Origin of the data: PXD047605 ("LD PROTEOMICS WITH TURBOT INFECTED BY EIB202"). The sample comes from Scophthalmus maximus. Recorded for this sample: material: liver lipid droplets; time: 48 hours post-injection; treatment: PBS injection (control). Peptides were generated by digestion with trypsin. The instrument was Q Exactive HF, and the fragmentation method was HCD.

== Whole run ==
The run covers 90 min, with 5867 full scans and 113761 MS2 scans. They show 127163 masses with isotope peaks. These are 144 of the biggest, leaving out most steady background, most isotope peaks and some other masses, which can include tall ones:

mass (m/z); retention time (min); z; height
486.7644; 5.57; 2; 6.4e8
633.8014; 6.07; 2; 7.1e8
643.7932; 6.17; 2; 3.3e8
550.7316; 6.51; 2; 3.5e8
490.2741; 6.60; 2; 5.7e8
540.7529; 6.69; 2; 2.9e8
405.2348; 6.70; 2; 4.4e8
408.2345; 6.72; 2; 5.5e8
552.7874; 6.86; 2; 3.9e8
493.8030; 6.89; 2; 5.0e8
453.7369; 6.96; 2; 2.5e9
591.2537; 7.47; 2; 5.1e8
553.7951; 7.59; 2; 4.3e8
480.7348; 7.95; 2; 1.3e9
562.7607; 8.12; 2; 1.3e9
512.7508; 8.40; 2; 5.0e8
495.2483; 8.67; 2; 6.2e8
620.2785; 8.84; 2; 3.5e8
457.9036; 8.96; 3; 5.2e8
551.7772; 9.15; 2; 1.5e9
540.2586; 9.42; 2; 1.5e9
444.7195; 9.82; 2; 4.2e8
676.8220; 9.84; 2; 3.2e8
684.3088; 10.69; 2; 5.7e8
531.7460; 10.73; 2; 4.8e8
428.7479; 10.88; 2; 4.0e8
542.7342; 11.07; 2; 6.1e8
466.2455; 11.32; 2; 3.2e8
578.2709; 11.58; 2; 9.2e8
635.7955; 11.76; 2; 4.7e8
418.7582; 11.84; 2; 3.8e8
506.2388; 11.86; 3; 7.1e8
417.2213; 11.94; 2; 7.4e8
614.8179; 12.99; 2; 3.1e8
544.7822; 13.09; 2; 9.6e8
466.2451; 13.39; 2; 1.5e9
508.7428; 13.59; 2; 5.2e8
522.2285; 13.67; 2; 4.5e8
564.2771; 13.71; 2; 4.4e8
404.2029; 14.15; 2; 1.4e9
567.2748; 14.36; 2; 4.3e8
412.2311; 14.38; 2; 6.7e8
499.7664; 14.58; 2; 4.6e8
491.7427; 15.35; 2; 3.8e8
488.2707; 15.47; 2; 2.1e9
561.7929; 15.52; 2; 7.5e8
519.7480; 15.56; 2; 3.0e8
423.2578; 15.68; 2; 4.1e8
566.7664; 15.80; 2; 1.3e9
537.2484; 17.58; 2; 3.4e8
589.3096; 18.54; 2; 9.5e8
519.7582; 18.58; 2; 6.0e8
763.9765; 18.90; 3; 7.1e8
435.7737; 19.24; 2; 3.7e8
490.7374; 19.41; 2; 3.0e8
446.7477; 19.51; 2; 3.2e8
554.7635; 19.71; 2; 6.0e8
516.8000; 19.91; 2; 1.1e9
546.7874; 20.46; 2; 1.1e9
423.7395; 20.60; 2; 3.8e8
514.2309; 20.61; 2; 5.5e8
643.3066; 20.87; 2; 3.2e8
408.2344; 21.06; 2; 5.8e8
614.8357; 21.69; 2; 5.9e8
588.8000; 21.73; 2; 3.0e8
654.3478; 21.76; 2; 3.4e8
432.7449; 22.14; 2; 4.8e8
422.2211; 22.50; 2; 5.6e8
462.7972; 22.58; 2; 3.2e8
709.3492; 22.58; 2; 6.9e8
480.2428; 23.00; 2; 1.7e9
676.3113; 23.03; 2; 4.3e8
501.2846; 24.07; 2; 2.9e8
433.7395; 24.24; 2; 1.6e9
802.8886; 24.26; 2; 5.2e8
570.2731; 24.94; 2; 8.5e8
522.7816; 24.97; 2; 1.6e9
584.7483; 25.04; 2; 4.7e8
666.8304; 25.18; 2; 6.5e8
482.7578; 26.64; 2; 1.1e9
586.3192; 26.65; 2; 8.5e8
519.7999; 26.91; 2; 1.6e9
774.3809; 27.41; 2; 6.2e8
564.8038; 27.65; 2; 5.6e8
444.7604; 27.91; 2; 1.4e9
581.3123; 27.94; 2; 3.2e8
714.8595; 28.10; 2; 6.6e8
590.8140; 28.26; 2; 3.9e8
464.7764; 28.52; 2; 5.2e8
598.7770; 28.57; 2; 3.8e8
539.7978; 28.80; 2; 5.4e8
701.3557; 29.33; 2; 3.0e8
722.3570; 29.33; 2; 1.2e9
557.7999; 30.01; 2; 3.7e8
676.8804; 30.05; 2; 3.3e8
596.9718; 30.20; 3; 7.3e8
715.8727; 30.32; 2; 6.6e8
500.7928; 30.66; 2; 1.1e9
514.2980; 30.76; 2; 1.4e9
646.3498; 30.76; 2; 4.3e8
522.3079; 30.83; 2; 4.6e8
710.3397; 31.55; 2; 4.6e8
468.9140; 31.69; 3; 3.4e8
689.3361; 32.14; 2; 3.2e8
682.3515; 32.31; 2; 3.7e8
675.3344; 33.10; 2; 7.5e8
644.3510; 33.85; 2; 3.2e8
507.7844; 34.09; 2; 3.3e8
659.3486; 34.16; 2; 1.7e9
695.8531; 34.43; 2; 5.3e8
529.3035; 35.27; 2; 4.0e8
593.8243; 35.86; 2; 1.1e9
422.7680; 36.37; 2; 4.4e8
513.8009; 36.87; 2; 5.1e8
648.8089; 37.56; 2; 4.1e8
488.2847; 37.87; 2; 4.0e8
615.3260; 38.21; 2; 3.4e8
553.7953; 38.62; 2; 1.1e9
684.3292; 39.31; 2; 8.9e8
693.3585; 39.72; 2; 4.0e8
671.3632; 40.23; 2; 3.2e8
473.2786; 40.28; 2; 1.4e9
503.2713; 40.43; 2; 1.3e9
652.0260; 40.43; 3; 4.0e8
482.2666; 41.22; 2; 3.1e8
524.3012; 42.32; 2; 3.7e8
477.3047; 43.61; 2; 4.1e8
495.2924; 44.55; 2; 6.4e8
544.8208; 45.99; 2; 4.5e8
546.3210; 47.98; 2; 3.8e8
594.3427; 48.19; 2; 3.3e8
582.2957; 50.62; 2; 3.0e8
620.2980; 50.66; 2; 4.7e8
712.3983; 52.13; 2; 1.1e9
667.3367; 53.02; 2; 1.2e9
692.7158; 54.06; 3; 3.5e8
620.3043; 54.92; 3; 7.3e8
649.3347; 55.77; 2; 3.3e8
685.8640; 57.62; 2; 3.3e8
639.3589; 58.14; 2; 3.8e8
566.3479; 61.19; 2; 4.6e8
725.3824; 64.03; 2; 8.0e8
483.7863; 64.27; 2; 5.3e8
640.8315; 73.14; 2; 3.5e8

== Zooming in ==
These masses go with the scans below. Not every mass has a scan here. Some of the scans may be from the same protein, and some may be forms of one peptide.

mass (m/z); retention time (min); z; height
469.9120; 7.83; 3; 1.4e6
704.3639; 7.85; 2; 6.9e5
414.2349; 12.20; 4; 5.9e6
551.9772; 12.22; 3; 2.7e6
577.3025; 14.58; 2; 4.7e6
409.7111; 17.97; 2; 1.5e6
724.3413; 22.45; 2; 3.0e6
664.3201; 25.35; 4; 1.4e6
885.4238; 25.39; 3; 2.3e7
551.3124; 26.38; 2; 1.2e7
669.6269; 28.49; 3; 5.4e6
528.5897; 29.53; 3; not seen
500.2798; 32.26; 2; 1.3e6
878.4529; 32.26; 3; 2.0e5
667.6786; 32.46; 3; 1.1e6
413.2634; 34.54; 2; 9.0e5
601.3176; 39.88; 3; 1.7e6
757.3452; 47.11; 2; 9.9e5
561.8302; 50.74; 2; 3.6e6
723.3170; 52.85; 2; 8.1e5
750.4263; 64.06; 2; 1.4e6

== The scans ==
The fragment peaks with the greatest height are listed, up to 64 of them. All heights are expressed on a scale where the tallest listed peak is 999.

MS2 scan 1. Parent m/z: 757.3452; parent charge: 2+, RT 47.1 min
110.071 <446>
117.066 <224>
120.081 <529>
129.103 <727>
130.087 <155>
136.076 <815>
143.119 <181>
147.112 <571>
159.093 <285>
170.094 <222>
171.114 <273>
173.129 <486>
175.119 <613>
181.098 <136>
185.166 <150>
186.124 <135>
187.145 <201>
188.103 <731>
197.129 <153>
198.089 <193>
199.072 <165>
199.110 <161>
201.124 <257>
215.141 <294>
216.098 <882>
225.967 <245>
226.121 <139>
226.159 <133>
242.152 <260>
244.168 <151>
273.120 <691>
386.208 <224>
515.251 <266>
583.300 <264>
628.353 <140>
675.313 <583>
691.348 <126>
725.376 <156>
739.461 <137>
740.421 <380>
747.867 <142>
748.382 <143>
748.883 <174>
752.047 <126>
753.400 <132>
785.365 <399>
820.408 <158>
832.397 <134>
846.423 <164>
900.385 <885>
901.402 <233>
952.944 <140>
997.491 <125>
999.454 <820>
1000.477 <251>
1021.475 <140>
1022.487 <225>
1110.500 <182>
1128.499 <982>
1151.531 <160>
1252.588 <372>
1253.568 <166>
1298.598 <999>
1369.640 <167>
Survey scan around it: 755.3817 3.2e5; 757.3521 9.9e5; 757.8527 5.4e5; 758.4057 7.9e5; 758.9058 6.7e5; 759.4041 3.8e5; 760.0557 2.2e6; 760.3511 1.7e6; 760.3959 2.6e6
Ion assignments: 1298.60 = y12, 1128.50 = y10, 900.39 = y8, 216.10 = b2, 999.45 = y9, 188.10 = a2, 273.12 = b3, 175.12 = y1, 120.08 = imm. F, 785.37 = y7, 171.11 = internal GL, 515.25 = b5, 583.30 = y5, 242.15 = internal AGL, 117.07 = a1, 386.21 = b4, 198.09 = b2-H2O, 143.12 = internal GL-CO, 1369.64 = y13
Peptide candidates:
* [Carbamidomethyl]-SAGLEVDSDFGGFR (strong, 85%)
From: Apoptosis-inducing factor 1, mitochondrial (SMAX5B_004063, A0A2U9B8L4)

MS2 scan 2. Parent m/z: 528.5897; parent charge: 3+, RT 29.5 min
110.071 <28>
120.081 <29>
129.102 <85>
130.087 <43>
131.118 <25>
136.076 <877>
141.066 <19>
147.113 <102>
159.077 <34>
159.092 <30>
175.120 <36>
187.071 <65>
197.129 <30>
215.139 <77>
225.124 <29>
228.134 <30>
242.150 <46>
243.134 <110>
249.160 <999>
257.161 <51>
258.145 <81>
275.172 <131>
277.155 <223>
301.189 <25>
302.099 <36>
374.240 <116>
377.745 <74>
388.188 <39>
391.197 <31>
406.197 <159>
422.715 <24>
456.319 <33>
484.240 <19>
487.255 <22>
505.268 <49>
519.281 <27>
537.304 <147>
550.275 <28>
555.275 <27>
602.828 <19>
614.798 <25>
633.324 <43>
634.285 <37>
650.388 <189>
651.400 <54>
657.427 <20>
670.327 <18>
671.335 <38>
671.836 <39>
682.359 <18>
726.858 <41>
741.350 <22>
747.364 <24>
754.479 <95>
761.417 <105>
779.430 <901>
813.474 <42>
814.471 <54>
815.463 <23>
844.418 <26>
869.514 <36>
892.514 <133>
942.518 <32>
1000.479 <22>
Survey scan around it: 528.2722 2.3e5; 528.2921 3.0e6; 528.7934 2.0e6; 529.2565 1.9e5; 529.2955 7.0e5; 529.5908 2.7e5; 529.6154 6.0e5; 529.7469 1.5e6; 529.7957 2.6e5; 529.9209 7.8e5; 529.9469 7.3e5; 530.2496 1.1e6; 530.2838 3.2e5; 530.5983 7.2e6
Ion assignments: -
Peptide candidates: unidentified
A peptide near this m/z would explain some peaks: YIEIYVQK (2+, m/z 528.29): 147.11 = y1, 275.17 = y2, 277.16 = b2, 374.24 = y3, 406.20 = b3, 519.28 = b4, 537.30 = y4, 650.39 = y5, 779.43 = y6, 892.51 = y7

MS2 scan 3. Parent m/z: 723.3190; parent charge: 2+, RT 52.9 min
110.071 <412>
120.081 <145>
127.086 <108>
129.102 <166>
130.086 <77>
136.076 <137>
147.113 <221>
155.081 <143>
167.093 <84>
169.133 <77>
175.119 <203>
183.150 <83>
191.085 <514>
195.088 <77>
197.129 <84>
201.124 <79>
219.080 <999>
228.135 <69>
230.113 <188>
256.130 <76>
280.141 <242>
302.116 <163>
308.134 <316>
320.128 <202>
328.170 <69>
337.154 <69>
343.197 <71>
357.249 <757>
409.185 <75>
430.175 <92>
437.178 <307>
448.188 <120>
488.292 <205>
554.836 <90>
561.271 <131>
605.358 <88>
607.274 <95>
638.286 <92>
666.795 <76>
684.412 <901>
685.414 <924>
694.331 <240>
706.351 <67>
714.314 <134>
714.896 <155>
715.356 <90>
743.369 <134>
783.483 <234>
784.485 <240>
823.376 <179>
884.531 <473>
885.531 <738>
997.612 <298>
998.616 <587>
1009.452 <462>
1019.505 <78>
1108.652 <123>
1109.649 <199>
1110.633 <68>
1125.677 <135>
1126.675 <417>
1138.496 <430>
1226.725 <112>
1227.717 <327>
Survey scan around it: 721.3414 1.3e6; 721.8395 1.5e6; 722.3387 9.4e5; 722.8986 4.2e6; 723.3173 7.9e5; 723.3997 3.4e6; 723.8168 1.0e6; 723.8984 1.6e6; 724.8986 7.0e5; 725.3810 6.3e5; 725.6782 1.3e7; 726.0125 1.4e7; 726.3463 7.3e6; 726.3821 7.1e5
Ion assignments: 1009.45 = y7, 1138.50 = y8, 110.07 = imm. H, 308.13 = b3, 437.18 = b4, 280.14 = a3, 694.33 = y5, 175.12 = y1, 823.38 = y6, 120.08 = imm. F, 714.31 = precursor-H2O^2+, 638.29 = y9^2+, 666.80 = y10^2+, 409.19 = a4
Peptide candidates:
* [Acetyl]-AGHEWEGWFER (very strong, 99%)
From: Calmin (F2P81_003849, A0A6A4TPL0)
Another precursor seems to contribute: M[Oxidation]ATQLTVPVMPIK (2+, m/z 722.90): 147.11 = y1, 219.08 = b2, 320.13 = b3, 357.25 = y3, 448.19 = b4, 488.29 = y4, 561.27 = b5, 684.41 = y6, 783.48 = y7, 884.53 = y8, 997.61 = y9, 1125.68 = y10, 1226.73 = y11

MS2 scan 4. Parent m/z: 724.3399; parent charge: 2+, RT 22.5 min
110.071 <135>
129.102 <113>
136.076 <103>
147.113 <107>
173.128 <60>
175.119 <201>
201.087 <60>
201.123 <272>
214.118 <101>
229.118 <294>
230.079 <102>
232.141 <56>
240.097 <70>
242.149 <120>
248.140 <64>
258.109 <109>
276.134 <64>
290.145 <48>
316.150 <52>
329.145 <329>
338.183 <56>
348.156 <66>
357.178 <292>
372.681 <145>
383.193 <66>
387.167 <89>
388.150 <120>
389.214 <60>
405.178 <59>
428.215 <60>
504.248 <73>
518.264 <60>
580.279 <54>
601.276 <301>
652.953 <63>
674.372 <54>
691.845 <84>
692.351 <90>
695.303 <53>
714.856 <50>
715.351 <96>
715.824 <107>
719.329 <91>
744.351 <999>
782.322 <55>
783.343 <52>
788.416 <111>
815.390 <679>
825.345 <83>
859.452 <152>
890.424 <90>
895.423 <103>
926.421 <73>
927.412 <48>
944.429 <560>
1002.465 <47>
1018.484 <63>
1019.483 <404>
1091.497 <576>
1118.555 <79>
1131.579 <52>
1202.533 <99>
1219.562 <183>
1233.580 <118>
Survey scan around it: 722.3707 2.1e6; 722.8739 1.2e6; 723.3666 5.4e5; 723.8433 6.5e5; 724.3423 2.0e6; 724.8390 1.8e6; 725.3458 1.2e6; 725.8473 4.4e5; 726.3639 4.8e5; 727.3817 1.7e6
Ion assignments: 744.35 = y6, 815.39 = y7, 1091.50 = y9, 944.43 = y8, 601.28 = y10-H2O^2+, 229.12 = b2, 357.18 = b3, 201.12 = a2, 175.12 = y1, 1219.56 = y10, 372.68 = y6^2+, 258.11 = internal EQ, 715.82 = precursor-NH3^2+, 1202.53 = y10-NH3, 387.17 = internal EQF-H2O, 926.42 = y8-H2O, 504.25 = b4, 240.10 = internal EQ-H2O, 348.16 = internal FEA, 276.13 = internal QF, 248.14 = internal QF-CO, 201.09 = internal EA, 389.21 = y3, 518.26 = y4, 405.18 = internal EQF, 290.15 = y2, 927.41 = y8-NH3
Peptide candidates:
* VEQFEAPEEVDR (very strong, 99%)
From: Si:dkey-29p10.4 (si:dkey-29p10.4, A0A8D3AEM2)
Another precursor seems to contribute: VNDVC[Carbamidomethyl]ANGDELIK (2+, m/z 723.85): 147.11 = y1, 214.12 = b2, 329.15 = b3, 428.22 = b4, 674.37 = y6, 788.42 = y7, 859.45 = y8, 1019.48 = y9, 1118.56 = y10, 1233.58 = y11

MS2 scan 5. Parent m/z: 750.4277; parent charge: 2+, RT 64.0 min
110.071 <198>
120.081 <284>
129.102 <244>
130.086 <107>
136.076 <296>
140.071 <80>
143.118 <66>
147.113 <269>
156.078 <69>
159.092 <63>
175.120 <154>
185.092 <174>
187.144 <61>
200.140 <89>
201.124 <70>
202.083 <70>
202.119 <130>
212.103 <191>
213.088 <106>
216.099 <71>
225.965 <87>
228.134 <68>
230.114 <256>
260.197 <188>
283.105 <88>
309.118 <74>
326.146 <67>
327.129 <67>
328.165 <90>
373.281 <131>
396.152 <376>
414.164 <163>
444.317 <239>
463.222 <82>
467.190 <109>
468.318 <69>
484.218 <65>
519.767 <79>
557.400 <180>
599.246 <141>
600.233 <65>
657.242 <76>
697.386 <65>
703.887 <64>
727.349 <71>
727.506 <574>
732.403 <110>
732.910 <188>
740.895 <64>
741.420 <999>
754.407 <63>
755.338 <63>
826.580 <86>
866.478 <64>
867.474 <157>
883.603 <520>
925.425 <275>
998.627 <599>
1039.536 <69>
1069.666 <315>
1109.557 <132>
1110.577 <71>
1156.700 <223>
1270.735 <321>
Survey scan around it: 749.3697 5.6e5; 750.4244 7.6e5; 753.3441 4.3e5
Ion assignments: 741.42 = precursor-H2O^2+, 998.63 = y10, 727.51 = y7, 883.60 = y9, 1270.74 = y13, 1069.67 = y11, 925.43 = b10-H2O, 147.11 = y1, 230.11 = b2, 129.10 = y1-H2O, 444.32 = y4, 1156.70 = y12, 212.10 = b2-H2O, 260.20 = y2, 557.40 = y5, 414.16 = b4-NH3, 599.25 = b6-H2O, 1109.56 = b12-H2O, 373.28 = y3, 202.12 = a2, 130.09 = y1-NH3, 213.09 = b2-NH3, 826.58 = y8, 657.24 = b7-NH3, 216.10 = internal TN, 202.08 = internal NS, 326.15 = b3-H2O, 327.13 = b3-NH3, 484.22 = b5-H2O, 600.23 = b6-NH3, 755.34 = b8-H2O
Peptide candidates:
* QTNSADGVGIIALLK (very strong, 99%)
From: ADP-sugar pyrophosphatase (NUDT5, A0A8D3ALG0)

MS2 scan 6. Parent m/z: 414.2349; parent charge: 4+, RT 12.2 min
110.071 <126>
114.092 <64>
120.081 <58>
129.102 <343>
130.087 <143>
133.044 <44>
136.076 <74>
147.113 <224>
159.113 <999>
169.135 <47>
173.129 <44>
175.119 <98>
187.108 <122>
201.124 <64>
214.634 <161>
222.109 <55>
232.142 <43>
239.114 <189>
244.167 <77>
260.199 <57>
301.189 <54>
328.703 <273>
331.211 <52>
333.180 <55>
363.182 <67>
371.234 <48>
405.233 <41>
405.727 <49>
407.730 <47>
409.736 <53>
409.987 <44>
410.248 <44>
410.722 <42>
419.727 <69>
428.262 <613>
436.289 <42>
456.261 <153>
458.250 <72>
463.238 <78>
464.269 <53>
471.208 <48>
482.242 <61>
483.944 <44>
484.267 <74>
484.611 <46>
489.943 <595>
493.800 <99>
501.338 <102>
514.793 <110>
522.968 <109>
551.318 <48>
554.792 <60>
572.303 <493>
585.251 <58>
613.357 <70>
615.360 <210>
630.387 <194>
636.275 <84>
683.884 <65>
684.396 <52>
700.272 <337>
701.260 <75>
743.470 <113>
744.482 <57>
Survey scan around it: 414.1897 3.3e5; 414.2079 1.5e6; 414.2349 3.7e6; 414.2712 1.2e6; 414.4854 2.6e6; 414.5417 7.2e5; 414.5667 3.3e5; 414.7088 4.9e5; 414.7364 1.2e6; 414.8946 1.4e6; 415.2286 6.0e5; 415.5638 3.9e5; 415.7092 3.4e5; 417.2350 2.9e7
Ion assignments: 159.11 = a2, 489.94 = y12^3+, 129.10 = y1-H2O, 147.11 = y1, 615.36 = y10^2+, 630.39 = y5, 239.11 = internal TH, 456.26 = y11^3+, 130.09 = y1-NH3, 110.07 = imm. H, 187.11 = b2, 743.47 = y6, 522.97 = y13^3+, 501.34 = y4, 493.80 = y8^2+, 613.36 = y5-NH3, 683.88 = y11^2+, 201.12 = internal VT, 260.20 = y2, 409.74 = precursor-H2O^4+, 371.23 = y3-NH3, 551.32 = y9^2+, 173.13 = internal VT-CO, 409.99 = precursor-H2O^4+ 13C, 436.29 = y7^2+
Peptide candidates:
* SVTHKDDKLEIQLK (very strong, 99%)
From: Apoptosis-inducing factor 1, mitochondrial (SMAX5B_004063, A0A2U9B8L4)

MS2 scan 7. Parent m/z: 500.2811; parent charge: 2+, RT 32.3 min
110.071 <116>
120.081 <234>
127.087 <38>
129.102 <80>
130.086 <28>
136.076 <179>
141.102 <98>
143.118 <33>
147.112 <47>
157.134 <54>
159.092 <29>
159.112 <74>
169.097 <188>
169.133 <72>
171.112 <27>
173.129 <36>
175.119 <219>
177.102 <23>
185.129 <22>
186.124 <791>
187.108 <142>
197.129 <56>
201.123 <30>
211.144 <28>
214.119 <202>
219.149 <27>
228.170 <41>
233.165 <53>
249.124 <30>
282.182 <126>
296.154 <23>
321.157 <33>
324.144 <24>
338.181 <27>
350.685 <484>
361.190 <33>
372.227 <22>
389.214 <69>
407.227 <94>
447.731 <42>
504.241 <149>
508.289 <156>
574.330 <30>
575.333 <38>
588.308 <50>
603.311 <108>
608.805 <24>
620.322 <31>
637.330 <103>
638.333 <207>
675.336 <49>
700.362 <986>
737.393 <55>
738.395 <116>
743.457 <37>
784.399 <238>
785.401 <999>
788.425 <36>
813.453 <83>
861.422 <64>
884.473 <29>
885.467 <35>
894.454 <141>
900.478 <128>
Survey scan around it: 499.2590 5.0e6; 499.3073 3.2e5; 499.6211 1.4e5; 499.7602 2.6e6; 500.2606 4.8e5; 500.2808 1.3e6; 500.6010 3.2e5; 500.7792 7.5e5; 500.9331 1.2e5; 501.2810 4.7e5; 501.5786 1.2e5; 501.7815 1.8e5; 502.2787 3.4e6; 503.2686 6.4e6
Ion assignments: 700.36 = y6, 350.69 = y6^2+, 175.12 = y1, 169.10 = b2-H2O, 504.24 = y4, 187.11 = b2, 900.48 = y8, 282.18 = b3-H2O, 603.31 = y5, 407.23 = y7^2+, 813.45 = y7, 159.11 = a2, 389.21 = y3
Peptide candidates:
* VSLPVDVDR (strong, 90%)
From: Si:dkey-29p10.4 (si:dkey-29p10.4, A0A8D3AEM2)

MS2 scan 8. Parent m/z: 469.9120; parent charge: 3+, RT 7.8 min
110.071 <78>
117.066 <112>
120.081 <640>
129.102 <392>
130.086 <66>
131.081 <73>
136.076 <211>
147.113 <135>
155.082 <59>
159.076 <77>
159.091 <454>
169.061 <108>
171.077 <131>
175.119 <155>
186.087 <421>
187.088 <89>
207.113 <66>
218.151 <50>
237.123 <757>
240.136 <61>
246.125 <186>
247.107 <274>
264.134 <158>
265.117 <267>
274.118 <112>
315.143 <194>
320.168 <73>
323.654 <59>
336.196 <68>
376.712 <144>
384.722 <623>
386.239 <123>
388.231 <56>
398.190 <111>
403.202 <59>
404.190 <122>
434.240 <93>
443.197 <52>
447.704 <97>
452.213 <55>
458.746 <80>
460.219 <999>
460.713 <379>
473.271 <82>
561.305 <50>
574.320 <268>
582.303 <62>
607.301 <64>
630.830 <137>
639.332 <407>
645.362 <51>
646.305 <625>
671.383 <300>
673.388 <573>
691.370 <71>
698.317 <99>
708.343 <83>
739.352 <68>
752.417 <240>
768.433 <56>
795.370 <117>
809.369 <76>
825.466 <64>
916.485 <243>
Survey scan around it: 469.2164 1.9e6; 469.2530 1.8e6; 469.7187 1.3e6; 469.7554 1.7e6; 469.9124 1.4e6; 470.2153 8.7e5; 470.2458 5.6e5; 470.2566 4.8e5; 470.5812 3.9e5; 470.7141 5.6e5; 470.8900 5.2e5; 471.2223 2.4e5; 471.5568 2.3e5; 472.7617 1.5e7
Ion assignments: 120.08 = imm. F, 916.49 = y9, 175.12 = y1, 630.83 = y12^2+, 434.24 = y4, 458.75 = y9^2+, 691.37 = y7, 207.11 = a2
Peptide candidates:
* FSEKPQSGLTASR (strong, 90%)
From: Putative glucuronokinase 1-like (SMAX5B_008464, A0A2U9B3Q2)

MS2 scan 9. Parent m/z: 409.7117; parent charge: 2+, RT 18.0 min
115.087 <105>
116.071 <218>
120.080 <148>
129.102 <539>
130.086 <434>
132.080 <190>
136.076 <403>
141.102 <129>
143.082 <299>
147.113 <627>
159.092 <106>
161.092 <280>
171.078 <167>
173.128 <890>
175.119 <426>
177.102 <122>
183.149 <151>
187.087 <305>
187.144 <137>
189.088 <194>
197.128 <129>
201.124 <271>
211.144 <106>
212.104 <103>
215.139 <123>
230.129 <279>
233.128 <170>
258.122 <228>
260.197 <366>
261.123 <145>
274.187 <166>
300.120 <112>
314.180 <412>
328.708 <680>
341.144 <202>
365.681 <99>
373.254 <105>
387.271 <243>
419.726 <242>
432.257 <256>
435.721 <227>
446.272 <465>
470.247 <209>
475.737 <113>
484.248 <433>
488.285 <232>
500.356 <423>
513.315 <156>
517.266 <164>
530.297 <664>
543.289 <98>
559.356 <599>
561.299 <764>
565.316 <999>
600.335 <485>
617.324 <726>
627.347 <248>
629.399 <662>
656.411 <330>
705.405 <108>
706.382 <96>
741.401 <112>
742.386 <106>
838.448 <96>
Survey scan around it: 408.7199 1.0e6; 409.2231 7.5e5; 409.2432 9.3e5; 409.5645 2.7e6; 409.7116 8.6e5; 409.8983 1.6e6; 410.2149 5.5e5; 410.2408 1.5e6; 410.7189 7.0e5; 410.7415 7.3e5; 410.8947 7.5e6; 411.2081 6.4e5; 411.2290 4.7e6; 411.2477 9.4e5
Ion assignments: -
Peptide candidates: no peptide assigned

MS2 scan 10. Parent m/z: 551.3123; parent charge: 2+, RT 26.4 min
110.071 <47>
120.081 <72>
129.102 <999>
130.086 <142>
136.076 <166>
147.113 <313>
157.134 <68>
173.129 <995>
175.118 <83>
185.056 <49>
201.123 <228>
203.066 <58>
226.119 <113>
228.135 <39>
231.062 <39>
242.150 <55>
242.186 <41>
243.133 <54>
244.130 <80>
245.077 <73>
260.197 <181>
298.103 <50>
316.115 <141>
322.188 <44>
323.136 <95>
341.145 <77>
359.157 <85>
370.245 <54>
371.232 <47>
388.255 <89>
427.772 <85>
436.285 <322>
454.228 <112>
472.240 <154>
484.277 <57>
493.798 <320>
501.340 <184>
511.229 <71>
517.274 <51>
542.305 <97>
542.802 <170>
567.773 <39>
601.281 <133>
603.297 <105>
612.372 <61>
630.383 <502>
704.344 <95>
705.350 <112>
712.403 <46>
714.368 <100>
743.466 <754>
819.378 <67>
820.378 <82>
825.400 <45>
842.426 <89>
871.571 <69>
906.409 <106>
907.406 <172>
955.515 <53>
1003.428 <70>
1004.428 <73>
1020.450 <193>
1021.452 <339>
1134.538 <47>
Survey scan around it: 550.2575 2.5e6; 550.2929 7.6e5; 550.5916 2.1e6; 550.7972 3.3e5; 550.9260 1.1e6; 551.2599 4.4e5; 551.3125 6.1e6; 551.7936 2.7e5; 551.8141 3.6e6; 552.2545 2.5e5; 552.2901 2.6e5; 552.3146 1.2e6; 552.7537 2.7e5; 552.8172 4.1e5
Against scan 6, the neutral mass is about 552.30 Da lighter. The peaks in common include scan 6's y1, y2, y4, y5, y6, y7^2+ and y8^2+.
Ion assignments: 129.10 = y1-H2O, 743.47 = y6, 630.38 = y5, 436.29 = y7^2+, 493.80 = y8^2+, 147.11 = y1, 501.34 = y4, 260.20 = y2, 542.80 = precursor-NH3^2+, 472.24 = b4, 130.09 = y1-NH3, 601.28 = b5, 454.23 = b4-H2O, 714.37 = b6, 542.31 = precursor-H2O^2+, 388.26 = y3, 842.43 = b7, 359.16 = b3, 427.77 = y7-NH3^2+, 244.13 = internal DK, 341.15 = b3-H2O, 612.37 = y5-H2O, 203.07 = a2, 484.28 = internal LEIQ, 242.15 = internal IQ, 370.25 = y3-H2O, 243.13 = internal LE, 955.52 = b8, 371.23 = y3-NH3, 825.40 = b7-NH3, 242.19 = y2-H2O, 231.06 = b2
Peptide candidates:
* DDKLEIQLK (very strong, 99%)
From: Apoptosis-inducing factor 1, mitochondrial (SMAX5B_004063, A0A2U9B8L4)
Another precursor seems to contribute: SLEDAINSDTSGHFR (3+, m/z 550.26): 175.12 = y1, 201.12 = b2, 322.19 = y2, 603.30 = y5, 704.34 = y6, 819.38 = y7, 906.41 = y8, 1020.45 = y9

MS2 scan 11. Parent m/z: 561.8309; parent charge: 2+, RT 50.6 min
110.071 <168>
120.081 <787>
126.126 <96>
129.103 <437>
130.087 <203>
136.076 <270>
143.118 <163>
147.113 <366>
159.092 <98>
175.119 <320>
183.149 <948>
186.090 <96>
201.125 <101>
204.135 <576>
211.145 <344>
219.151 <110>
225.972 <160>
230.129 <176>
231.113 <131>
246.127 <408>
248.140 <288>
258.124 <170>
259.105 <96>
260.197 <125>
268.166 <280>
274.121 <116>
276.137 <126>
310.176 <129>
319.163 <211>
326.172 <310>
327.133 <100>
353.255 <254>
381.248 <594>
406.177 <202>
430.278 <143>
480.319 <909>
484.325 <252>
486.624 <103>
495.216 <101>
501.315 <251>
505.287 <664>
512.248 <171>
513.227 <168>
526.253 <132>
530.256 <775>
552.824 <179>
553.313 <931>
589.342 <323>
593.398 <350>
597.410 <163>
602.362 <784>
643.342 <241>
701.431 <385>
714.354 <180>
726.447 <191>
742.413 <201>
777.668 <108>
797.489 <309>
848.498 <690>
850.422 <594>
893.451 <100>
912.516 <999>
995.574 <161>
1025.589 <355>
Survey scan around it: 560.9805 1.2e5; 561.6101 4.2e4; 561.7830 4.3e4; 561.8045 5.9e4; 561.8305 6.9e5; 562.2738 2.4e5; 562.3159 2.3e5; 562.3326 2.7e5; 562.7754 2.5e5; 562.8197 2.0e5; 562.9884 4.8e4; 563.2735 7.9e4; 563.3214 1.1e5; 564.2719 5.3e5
Ion assignments: 912.52 = y8, 183.15 = a2, 553.31 = precursor-NH3^2+, 211.15 = b2, 175.12 = y1, 326.17 = b3, 797.49 = y7, 484.33 = y4, 726.45 = y6, 552.82 = precursor-H2O^2+, 597.41 = y5, 526.25 = b5
Peptide candidates:
* PLDAEIPVLR (very strong, 99%)
From: Tetratricopeptide repeat protein 27 (F2P81_020366, A0A6A4S5R9)

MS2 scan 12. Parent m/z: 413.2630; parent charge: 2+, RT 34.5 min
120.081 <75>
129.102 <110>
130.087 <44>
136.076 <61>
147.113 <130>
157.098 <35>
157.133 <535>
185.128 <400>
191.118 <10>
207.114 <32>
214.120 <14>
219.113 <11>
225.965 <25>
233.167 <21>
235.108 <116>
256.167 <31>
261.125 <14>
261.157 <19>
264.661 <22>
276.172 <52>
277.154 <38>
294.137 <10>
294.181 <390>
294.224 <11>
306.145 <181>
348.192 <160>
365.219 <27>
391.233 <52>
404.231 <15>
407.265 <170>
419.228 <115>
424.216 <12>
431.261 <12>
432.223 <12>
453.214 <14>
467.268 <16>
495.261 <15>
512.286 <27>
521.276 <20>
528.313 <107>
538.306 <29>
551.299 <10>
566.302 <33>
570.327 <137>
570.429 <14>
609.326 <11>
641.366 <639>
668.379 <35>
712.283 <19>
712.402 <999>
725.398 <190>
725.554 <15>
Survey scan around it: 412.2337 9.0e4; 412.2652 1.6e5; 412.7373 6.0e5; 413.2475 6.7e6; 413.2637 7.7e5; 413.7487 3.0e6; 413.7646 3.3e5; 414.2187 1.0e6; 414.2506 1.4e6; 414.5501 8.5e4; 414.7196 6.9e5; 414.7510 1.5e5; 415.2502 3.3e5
Ion assignments: 157.13 = a2, 185.13 = b2, 147.11 = y1, 129.10 = y1-H2O, 528.31 = y6, 130.09 = y1-NH3, 264.66 = y6^2+, 261.16 = y3, 431.26 = y5
Peptide candidates:
* ALLPGIGGK (strong, 95%)
From: Putative glucuronokinase 1-like (SMAX5B_008464, A0A2U9B3Q2)
Another precursor seems to contribute: VGGVFAFK (2+, m/z 412.74): 157.10 = b2, 214.12 = b3, 294.18 = y2, 365.22 = y3, 512.29 = y4, 668.38 = y6, 725.40 = y7

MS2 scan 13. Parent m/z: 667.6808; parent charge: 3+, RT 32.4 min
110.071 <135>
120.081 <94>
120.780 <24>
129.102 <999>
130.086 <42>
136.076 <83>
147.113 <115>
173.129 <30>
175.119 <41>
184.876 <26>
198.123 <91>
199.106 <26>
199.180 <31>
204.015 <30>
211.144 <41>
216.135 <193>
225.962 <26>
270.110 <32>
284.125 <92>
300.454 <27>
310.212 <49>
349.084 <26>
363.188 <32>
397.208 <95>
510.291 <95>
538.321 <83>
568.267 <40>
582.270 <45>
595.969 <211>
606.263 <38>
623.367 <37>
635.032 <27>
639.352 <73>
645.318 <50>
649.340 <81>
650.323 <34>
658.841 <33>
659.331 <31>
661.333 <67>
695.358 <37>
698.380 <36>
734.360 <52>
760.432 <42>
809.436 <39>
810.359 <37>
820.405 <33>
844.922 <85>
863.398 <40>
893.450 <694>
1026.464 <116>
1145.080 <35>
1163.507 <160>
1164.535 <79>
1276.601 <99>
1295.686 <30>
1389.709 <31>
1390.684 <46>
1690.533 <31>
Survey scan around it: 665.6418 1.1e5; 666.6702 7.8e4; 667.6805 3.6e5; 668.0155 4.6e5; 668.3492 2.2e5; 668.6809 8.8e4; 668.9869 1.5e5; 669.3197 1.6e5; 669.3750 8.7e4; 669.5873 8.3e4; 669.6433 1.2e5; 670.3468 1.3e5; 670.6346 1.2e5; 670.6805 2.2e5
Ion assignments: 129.10 = y1-H2O, 893.45 = y15^2+, 595.97 = y15^3+, 216.14 = b2, 1163.51 = y9, 110.07 = imm. H, 1026.46 = y8, 147.11 = y1, 1276.60 = y10, 510.29 = internal PGELI, 397.21 = internal PGEL, 284.13 = internal PGE, 198.12 = b2-H2O, 844.92 = y14^2+, 136.08 = imm. Y, 734.36 = y6, 582.27 = y9^2+, 130.09 = y1-NH3, 863.40 = y7, 695.36 = y11^2+, 363.19 = y3, 1389.71 = y11, 199.11 = b2-NH3
Peptide candidates:
* SKPGELIIHYELEESEK (very strong, 99%)
From: Putative glucuronokinase 1-like (SMAX5B_008464, A0A2U9B3Q2)

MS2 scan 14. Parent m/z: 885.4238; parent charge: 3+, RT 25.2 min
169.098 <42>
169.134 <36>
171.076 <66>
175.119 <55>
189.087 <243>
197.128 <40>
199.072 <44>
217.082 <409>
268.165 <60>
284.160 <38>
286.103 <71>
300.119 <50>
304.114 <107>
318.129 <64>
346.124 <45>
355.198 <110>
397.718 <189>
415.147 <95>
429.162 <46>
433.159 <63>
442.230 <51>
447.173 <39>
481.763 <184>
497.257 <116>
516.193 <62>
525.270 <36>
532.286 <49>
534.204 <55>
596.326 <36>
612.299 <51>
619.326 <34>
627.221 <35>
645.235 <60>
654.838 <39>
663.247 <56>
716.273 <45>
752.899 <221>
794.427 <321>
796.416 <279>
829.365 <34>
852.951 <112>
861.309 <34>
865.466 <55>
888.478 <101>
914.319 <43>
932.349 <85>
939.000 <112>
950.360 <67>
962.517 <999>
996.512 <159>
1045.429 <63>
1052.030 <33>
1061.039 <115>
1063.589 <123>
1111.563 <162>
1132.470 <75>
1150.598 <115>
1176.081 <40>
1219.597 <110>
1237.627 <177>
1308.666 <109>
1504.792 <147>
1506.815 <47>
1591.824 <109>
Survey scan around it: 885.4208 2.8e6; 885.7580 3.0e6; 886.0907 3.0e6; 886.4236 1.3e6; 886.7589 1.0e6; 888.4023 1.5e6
Ion assignments: 962.52 = y9, 217.08 = b2, 794.43 = y7, 796.42 = y16^2+, 189.09 = a2, 752.90 = y15^2+, 397.72 = y7^2+, 481.76 = y9^2+, 1237.63 = y12, 1111.56 = y22^2+, 996.51 = y20^2+, 1504.79 = y15, 497.26 = y4, 1061.04 = y21^2+, 1150.60 = y11, 852.95 = y17^2+, 939.00 = y19^2+, 355.20 = internal SPVA, 1219.60 = y24^2+, 1591.82 = y16, 1308.67 = y13, 304.11 = b3, 888.48 = y18^2+, 415.15 = b4-H2O, 932.35 = b9-H2O, 1132.47 = b11-H2O, 286.10 = b3-H2O, 950.36 = b9, 318.13 = internal SET, 433.16 = b4, 1045.43 = b10-H2O, 516.19 = b5-H2O, 645.24 = b6-H2O, 268.17 = internal PVA, 663.25 = b6, 175.12 = y1, 534.20 = b5, 865.47 = y8, 442.23 = internal PVASS, 300.12 = internal SET-H2O, 532.29 = y10^2+, 346.12 = internal ESE, 199.07 = b2-H2O, 169.10 = internal PA, 1176.08 = y23^2+, 197.13 = internal PV, 447.17 = internal ESET, 654.84 = y13^2+, 284.16 = internal SPV, 169.13 = internal PV-CO, 596.33 = y5, 861.31 = b8-H2O, 1052.03 = y21-H2O^2+
Peptide candidates:
* SESETEDTAISPVASSTPAPTVGQHR (very strong, 99%)
From: Apoptosis-inducing factor 1, mitochondrial (SMAX5B_004063, A0A2U9B8L4)

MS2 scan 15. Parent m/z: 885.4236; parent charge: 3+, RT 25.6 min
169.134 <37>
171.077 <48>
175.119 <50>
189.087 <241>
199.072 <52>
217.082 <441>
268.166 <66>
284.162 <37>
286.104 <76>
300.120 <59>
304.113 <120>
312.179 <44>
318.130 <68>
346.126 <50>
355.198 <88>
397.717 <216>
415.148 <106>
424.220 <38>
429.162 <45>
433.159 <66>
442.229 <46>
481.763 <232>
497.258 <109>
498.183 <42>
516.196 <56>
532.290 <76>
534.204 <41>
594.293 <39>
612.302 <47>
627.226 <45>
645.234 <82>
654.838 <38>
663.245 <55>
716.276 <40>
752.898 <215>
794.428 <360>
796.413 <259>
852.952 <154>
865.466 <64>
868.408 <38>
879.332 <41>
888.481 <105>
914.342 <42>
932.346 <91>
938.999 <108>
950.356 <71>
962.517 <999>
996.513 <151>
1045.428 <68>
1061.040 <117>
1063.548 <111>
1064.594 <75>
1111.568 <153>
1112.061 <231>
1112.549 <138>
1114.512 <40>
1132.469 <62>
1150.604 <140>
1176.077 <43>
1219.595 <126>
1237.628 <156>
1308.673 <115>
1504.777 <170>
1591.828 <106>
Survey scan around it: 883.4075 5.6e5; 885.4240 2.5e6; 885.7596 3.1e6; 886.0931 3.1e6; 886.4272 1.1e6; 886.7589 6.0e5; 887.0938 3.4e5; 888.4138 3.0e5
The same precursor as scan 14 and at about the same time. The peaks in common include that scan's y17^2+, y18^2+, y19^2+, y20^2+, y21^2+, y22^2+, y23^2+ and y24^2+.
Ion assignments: 962.52 = y9, 217.08 = b2, 794.43 = y7, 796.41 = y16^2+, 189.09 = a2, 481.76 = y9^2+, 1112.06 = y22^2+ 13C, 397.72 = y7^2+, 752.90 = y15^2+, 1504.78 = y15, 1237.63 = y12, 852.95 = y17^2+, 1111.57 = y22^2+, 996.51 = y20^2+, 1150.60 = y11, 1219.60 = y24^2+, 304.11 = b3, 1061.04 = y21^2+, 1308.67 = y13, 497.26 = y4, 939.00 = y19^2+, 415.15 = b4-H2O, 1591.83 = y16, 888.48 = y18^2+, 932.35 = b9-H2O, 355.20 = internal SPVA, 645.23 = b6-H2O, 532.29 = y10^2+, 286.10 = b3-H2O, 950.36 = b9, 318.13 = internal SET, 1045.43 = b10-H2O, 433.16 = b4, 268.17 = internal PVA, 865.47 = y8, 1132.47 = b11-H2O, 300.12 = internal SET-H2O, 516.20 = b5-H2O, 663.25 = b6, 199.07 = b2-H2O, 346.13 = internal ESE, 175.12 = y1, 442.23 = internal PVASS, 312.18 = y2, 1176.08 = y23^2+, 534.20 = b5, 879.33 = b8, 654.84 = y13^2+, 284.16 = internal SPV
Peptide candidates:
* SESETEDTAISPVASSTPAPTVGQHR (very strong, 99%)
From: Apoptosis-inducing factor 1, mitochondrial (SMAX5B_004063, A0A2U9B8L4)

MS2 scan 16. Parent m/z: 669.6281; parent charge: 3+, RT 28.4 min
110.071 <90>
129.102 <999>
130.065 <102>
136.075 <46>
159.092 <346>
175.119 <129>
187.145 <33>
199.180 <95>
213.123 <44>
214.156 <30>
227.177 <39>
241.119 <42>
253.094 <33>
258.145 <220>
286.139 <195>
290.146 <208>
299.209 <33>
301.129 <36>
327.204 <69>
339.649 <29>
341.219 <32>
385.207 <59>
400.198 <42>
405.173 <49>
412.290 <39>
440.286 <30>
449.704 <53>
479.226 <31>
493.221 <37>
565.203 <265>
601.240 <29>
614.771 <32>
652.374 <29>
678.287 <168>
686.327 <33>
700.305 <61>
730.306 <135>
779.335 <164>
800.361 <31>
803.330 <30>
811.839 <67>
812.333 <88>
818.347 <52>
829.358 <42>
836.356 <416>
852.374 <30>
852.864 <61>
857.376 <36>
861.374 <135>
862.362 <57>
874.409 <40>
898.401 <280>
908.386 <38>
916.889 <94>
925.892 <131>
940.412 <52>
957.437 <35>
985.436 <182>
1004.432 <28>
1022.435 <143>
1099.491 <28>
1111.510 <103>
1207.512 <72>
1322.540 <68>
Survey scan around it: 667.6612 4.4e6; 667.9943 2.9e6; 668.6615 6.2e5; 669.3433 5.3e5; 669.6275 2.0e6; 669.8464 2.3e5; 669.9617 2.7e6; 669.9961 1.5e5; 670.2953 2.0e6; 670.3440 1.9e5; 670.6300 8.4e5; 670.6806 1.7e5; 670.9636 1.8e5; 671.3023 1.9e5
Ion assignments: -
Peptide candidates: no confident match

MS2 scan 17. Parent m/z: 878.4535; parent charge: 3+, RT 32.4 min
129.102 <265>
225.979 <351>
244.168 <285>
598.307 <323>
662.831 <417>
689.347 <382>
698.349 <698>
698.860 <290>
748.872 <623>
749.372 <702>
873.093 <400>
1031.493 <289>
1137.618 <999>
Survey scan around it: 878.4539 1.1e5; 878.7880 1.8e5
Ion assignments: 1137.62 = y11, 749.37 = b13^2+ 13C, 698.35 = b12^2+, 748.87 = b13^2+, 662.83 = b11^2+, 689.35 = b12-H2O^2+, 598.31 = b10^2+, 244.17 = y2, 129.10 = y1-H2O
Peptide candidates:
* KQDRPDQLVDEATPTPTPEASLPK (weak, 60%)
From: Tetratricopeptide repeat protein 27 (F2P81_020366, A0A6A4S5R9), if the peptide is right

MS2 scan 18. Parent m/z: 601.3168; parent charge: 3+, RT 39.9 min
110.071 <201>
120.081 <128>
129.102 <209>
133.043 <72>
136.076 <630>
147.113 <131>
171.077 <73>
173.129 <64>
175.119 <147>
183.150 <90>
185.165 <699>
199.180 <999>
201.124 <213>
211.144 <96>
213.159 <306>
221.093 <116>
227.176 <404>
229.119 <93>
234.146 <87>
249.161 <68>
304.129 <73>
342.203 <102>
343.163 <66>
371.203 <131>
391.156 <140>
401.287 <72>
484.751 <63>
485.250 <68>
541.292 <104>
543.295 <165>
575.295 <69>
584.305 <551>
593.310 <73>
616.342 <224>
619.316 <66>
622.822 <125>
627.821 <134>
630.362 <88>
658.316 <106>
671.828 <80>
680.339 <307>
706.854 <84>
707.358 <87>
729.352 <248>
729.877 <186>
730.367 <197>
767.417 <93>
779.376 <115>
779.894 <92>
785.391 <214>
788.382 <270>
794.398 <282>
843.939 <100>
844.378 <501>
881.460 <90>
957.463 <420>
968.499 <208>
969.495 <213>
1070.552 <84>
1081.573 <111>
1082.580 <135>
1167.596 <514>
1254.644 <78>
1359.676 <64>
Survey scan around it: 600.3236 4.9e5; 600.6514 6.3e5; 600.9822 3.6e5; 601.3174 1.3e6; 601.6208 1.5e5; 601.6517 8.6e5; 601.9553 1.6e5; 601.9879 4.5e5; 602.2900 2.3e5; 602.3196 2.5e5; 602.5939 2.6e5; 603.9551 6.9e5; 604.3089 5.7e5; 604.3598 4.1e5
Ion assignments: 199.18 = a2, 136.08 = imm. Y, 584.31 = y11^2+, 1167.60 = y11, 844.38 = y8, 957.46 = y9, 227.18 = b2, 788.38 = y15^2+, 729.35 = y7, 201.12 = internal LD-CO, 129.10 = y1-H2O, 110.07 = imm. H, 543.30 = y5, 627.82 = y12^2+, 371.20 = y3, 147.11 = y1, 221.09 = internal YG, 779.38 = y15-H2O^2+, 658.32 = y6, 342.20 = internal LLD, 211.14 = internal PL, 229.12 = internal LD, 183.15 = internal PL-CO, 234.15 = y2, 707.36 = y14^2+ 13C, 706.85 = y14^2+, 1070.55 = y10, 1254.64 = y12, 575.30 = y11-H2O^2+, 343.16 = internal GTSP, 619.32 = y12-NH3^2+
Peptide candidates:
* LLYGTSPLLDADTAHSK (very strong, 99%)
From: Si:dkey-29p10.4 (si:dkey-29p10.4, A0A8D3AEM2)

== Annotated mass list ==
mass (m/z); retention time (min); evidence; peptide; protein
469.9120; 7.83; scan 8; FSEKPQSGLTASR; Putative glucuronokinase 1-like (A0A2U9B3Q2)
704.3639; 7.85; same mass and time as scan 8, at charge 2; FSEKPQSGLTASR; Putative glucuronokinase 1-like (A0A2U9B3Q2)
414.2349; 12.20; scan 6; SVTHKDDKLEIQLK; Apoptosis-inducing factor 1, mitochondrial (A0A2U9B8L4)
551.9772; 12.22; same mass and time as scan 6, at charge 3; SVTHKDDKLEIQLK; Apoptosis-inducing factor 1, mitochondrial (A0A2U9B8L4)
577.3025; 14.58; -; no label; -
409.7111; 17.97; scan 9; no label; -
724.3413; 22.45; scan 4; VEQFEAPEEVDR; si:dkey-29p10.4
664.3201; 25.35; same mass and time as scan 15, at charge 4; SESETEDTAISPVASSTPAPTVGQHR; Apoptosis-inducing factor 1, mitochondrial (A0A2U9B8L4)
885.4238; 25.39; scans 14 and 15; SESETEDTAISPVASSTPAPTVGQHR; Apoptosis-inducing factor 1, mitochondrial (A0A2U9B8L4)
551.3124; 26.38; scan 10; DDKLEIQLK; Apoptosis-inducing factor 1, mitochondrial (A0A2U9B8L4)
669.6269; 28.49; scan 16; no label; -
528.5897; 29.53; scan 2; no label; -
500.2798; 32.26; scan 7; VSLPVDVDR; si:dkey-29p10.4
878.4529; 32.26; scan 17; KQDRPDQLVDEATPTPTPEASLPK (uncertain); Tetratricopeptide repeat protein 27 (A0A6A4S5R9), if the peptide is right
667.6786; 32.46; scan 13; SKPGELIIHYELEESEK; Putative glucuronokinase 1-like (A0A2U9B3Q2)
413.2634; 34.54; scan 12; ALLPGIGGK; Putative glucuronokinase 1-like (A0A2U9B3Q2)
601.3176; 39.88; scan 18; LLYGTSPLLDADTAHSK; si:dkey-29p10.4
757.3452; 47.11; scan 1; [Carbamidomethyl]-SAGLEVDSDFGGFR; Apoptosis-inducing factor 1, mitochondrial (A0A2U9B8L4)
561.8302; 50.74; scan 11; PLDAEIPVLR; Tetratricopeptide repeat protein 27 (A0A6A4S5R9)
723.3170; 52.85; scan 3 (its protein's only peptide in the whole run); [Acetyl]-AGHEWEGWFER; Calmin (A0A6A4TPL0) (rests on one peptide)
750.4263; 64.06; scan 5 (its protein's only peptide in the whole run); QTNSADGVGIIALLK; NUDT5 (rests on one peptide)

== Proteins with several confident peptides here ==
- Scans 1, 6, 10, 14 and 15: 4 peptides of Apoptosis-inducing factor 1, mitochondrial (SMAX5B_004063, A0A2U9B8L4). These scans cover residues 567-580, 605-618 and 726-751 of its 807 residues.
- Scans 4, 7 and 18: 3 peptides of Si:dkey-29p10.4 (si:dkey-29p10.4, A0A8D3AEM2). These scans cover residues 531-542, 573-589 and 688-696 of its 755 residues.
- Scans 8, 12 and 13: 3 peptides of Putative glucuronokinase 1-like (SMAX5B_008464, A0A2U9B3Q2). These scans cover residues 35-43, 144-160 and 179-191 of its 622 residues.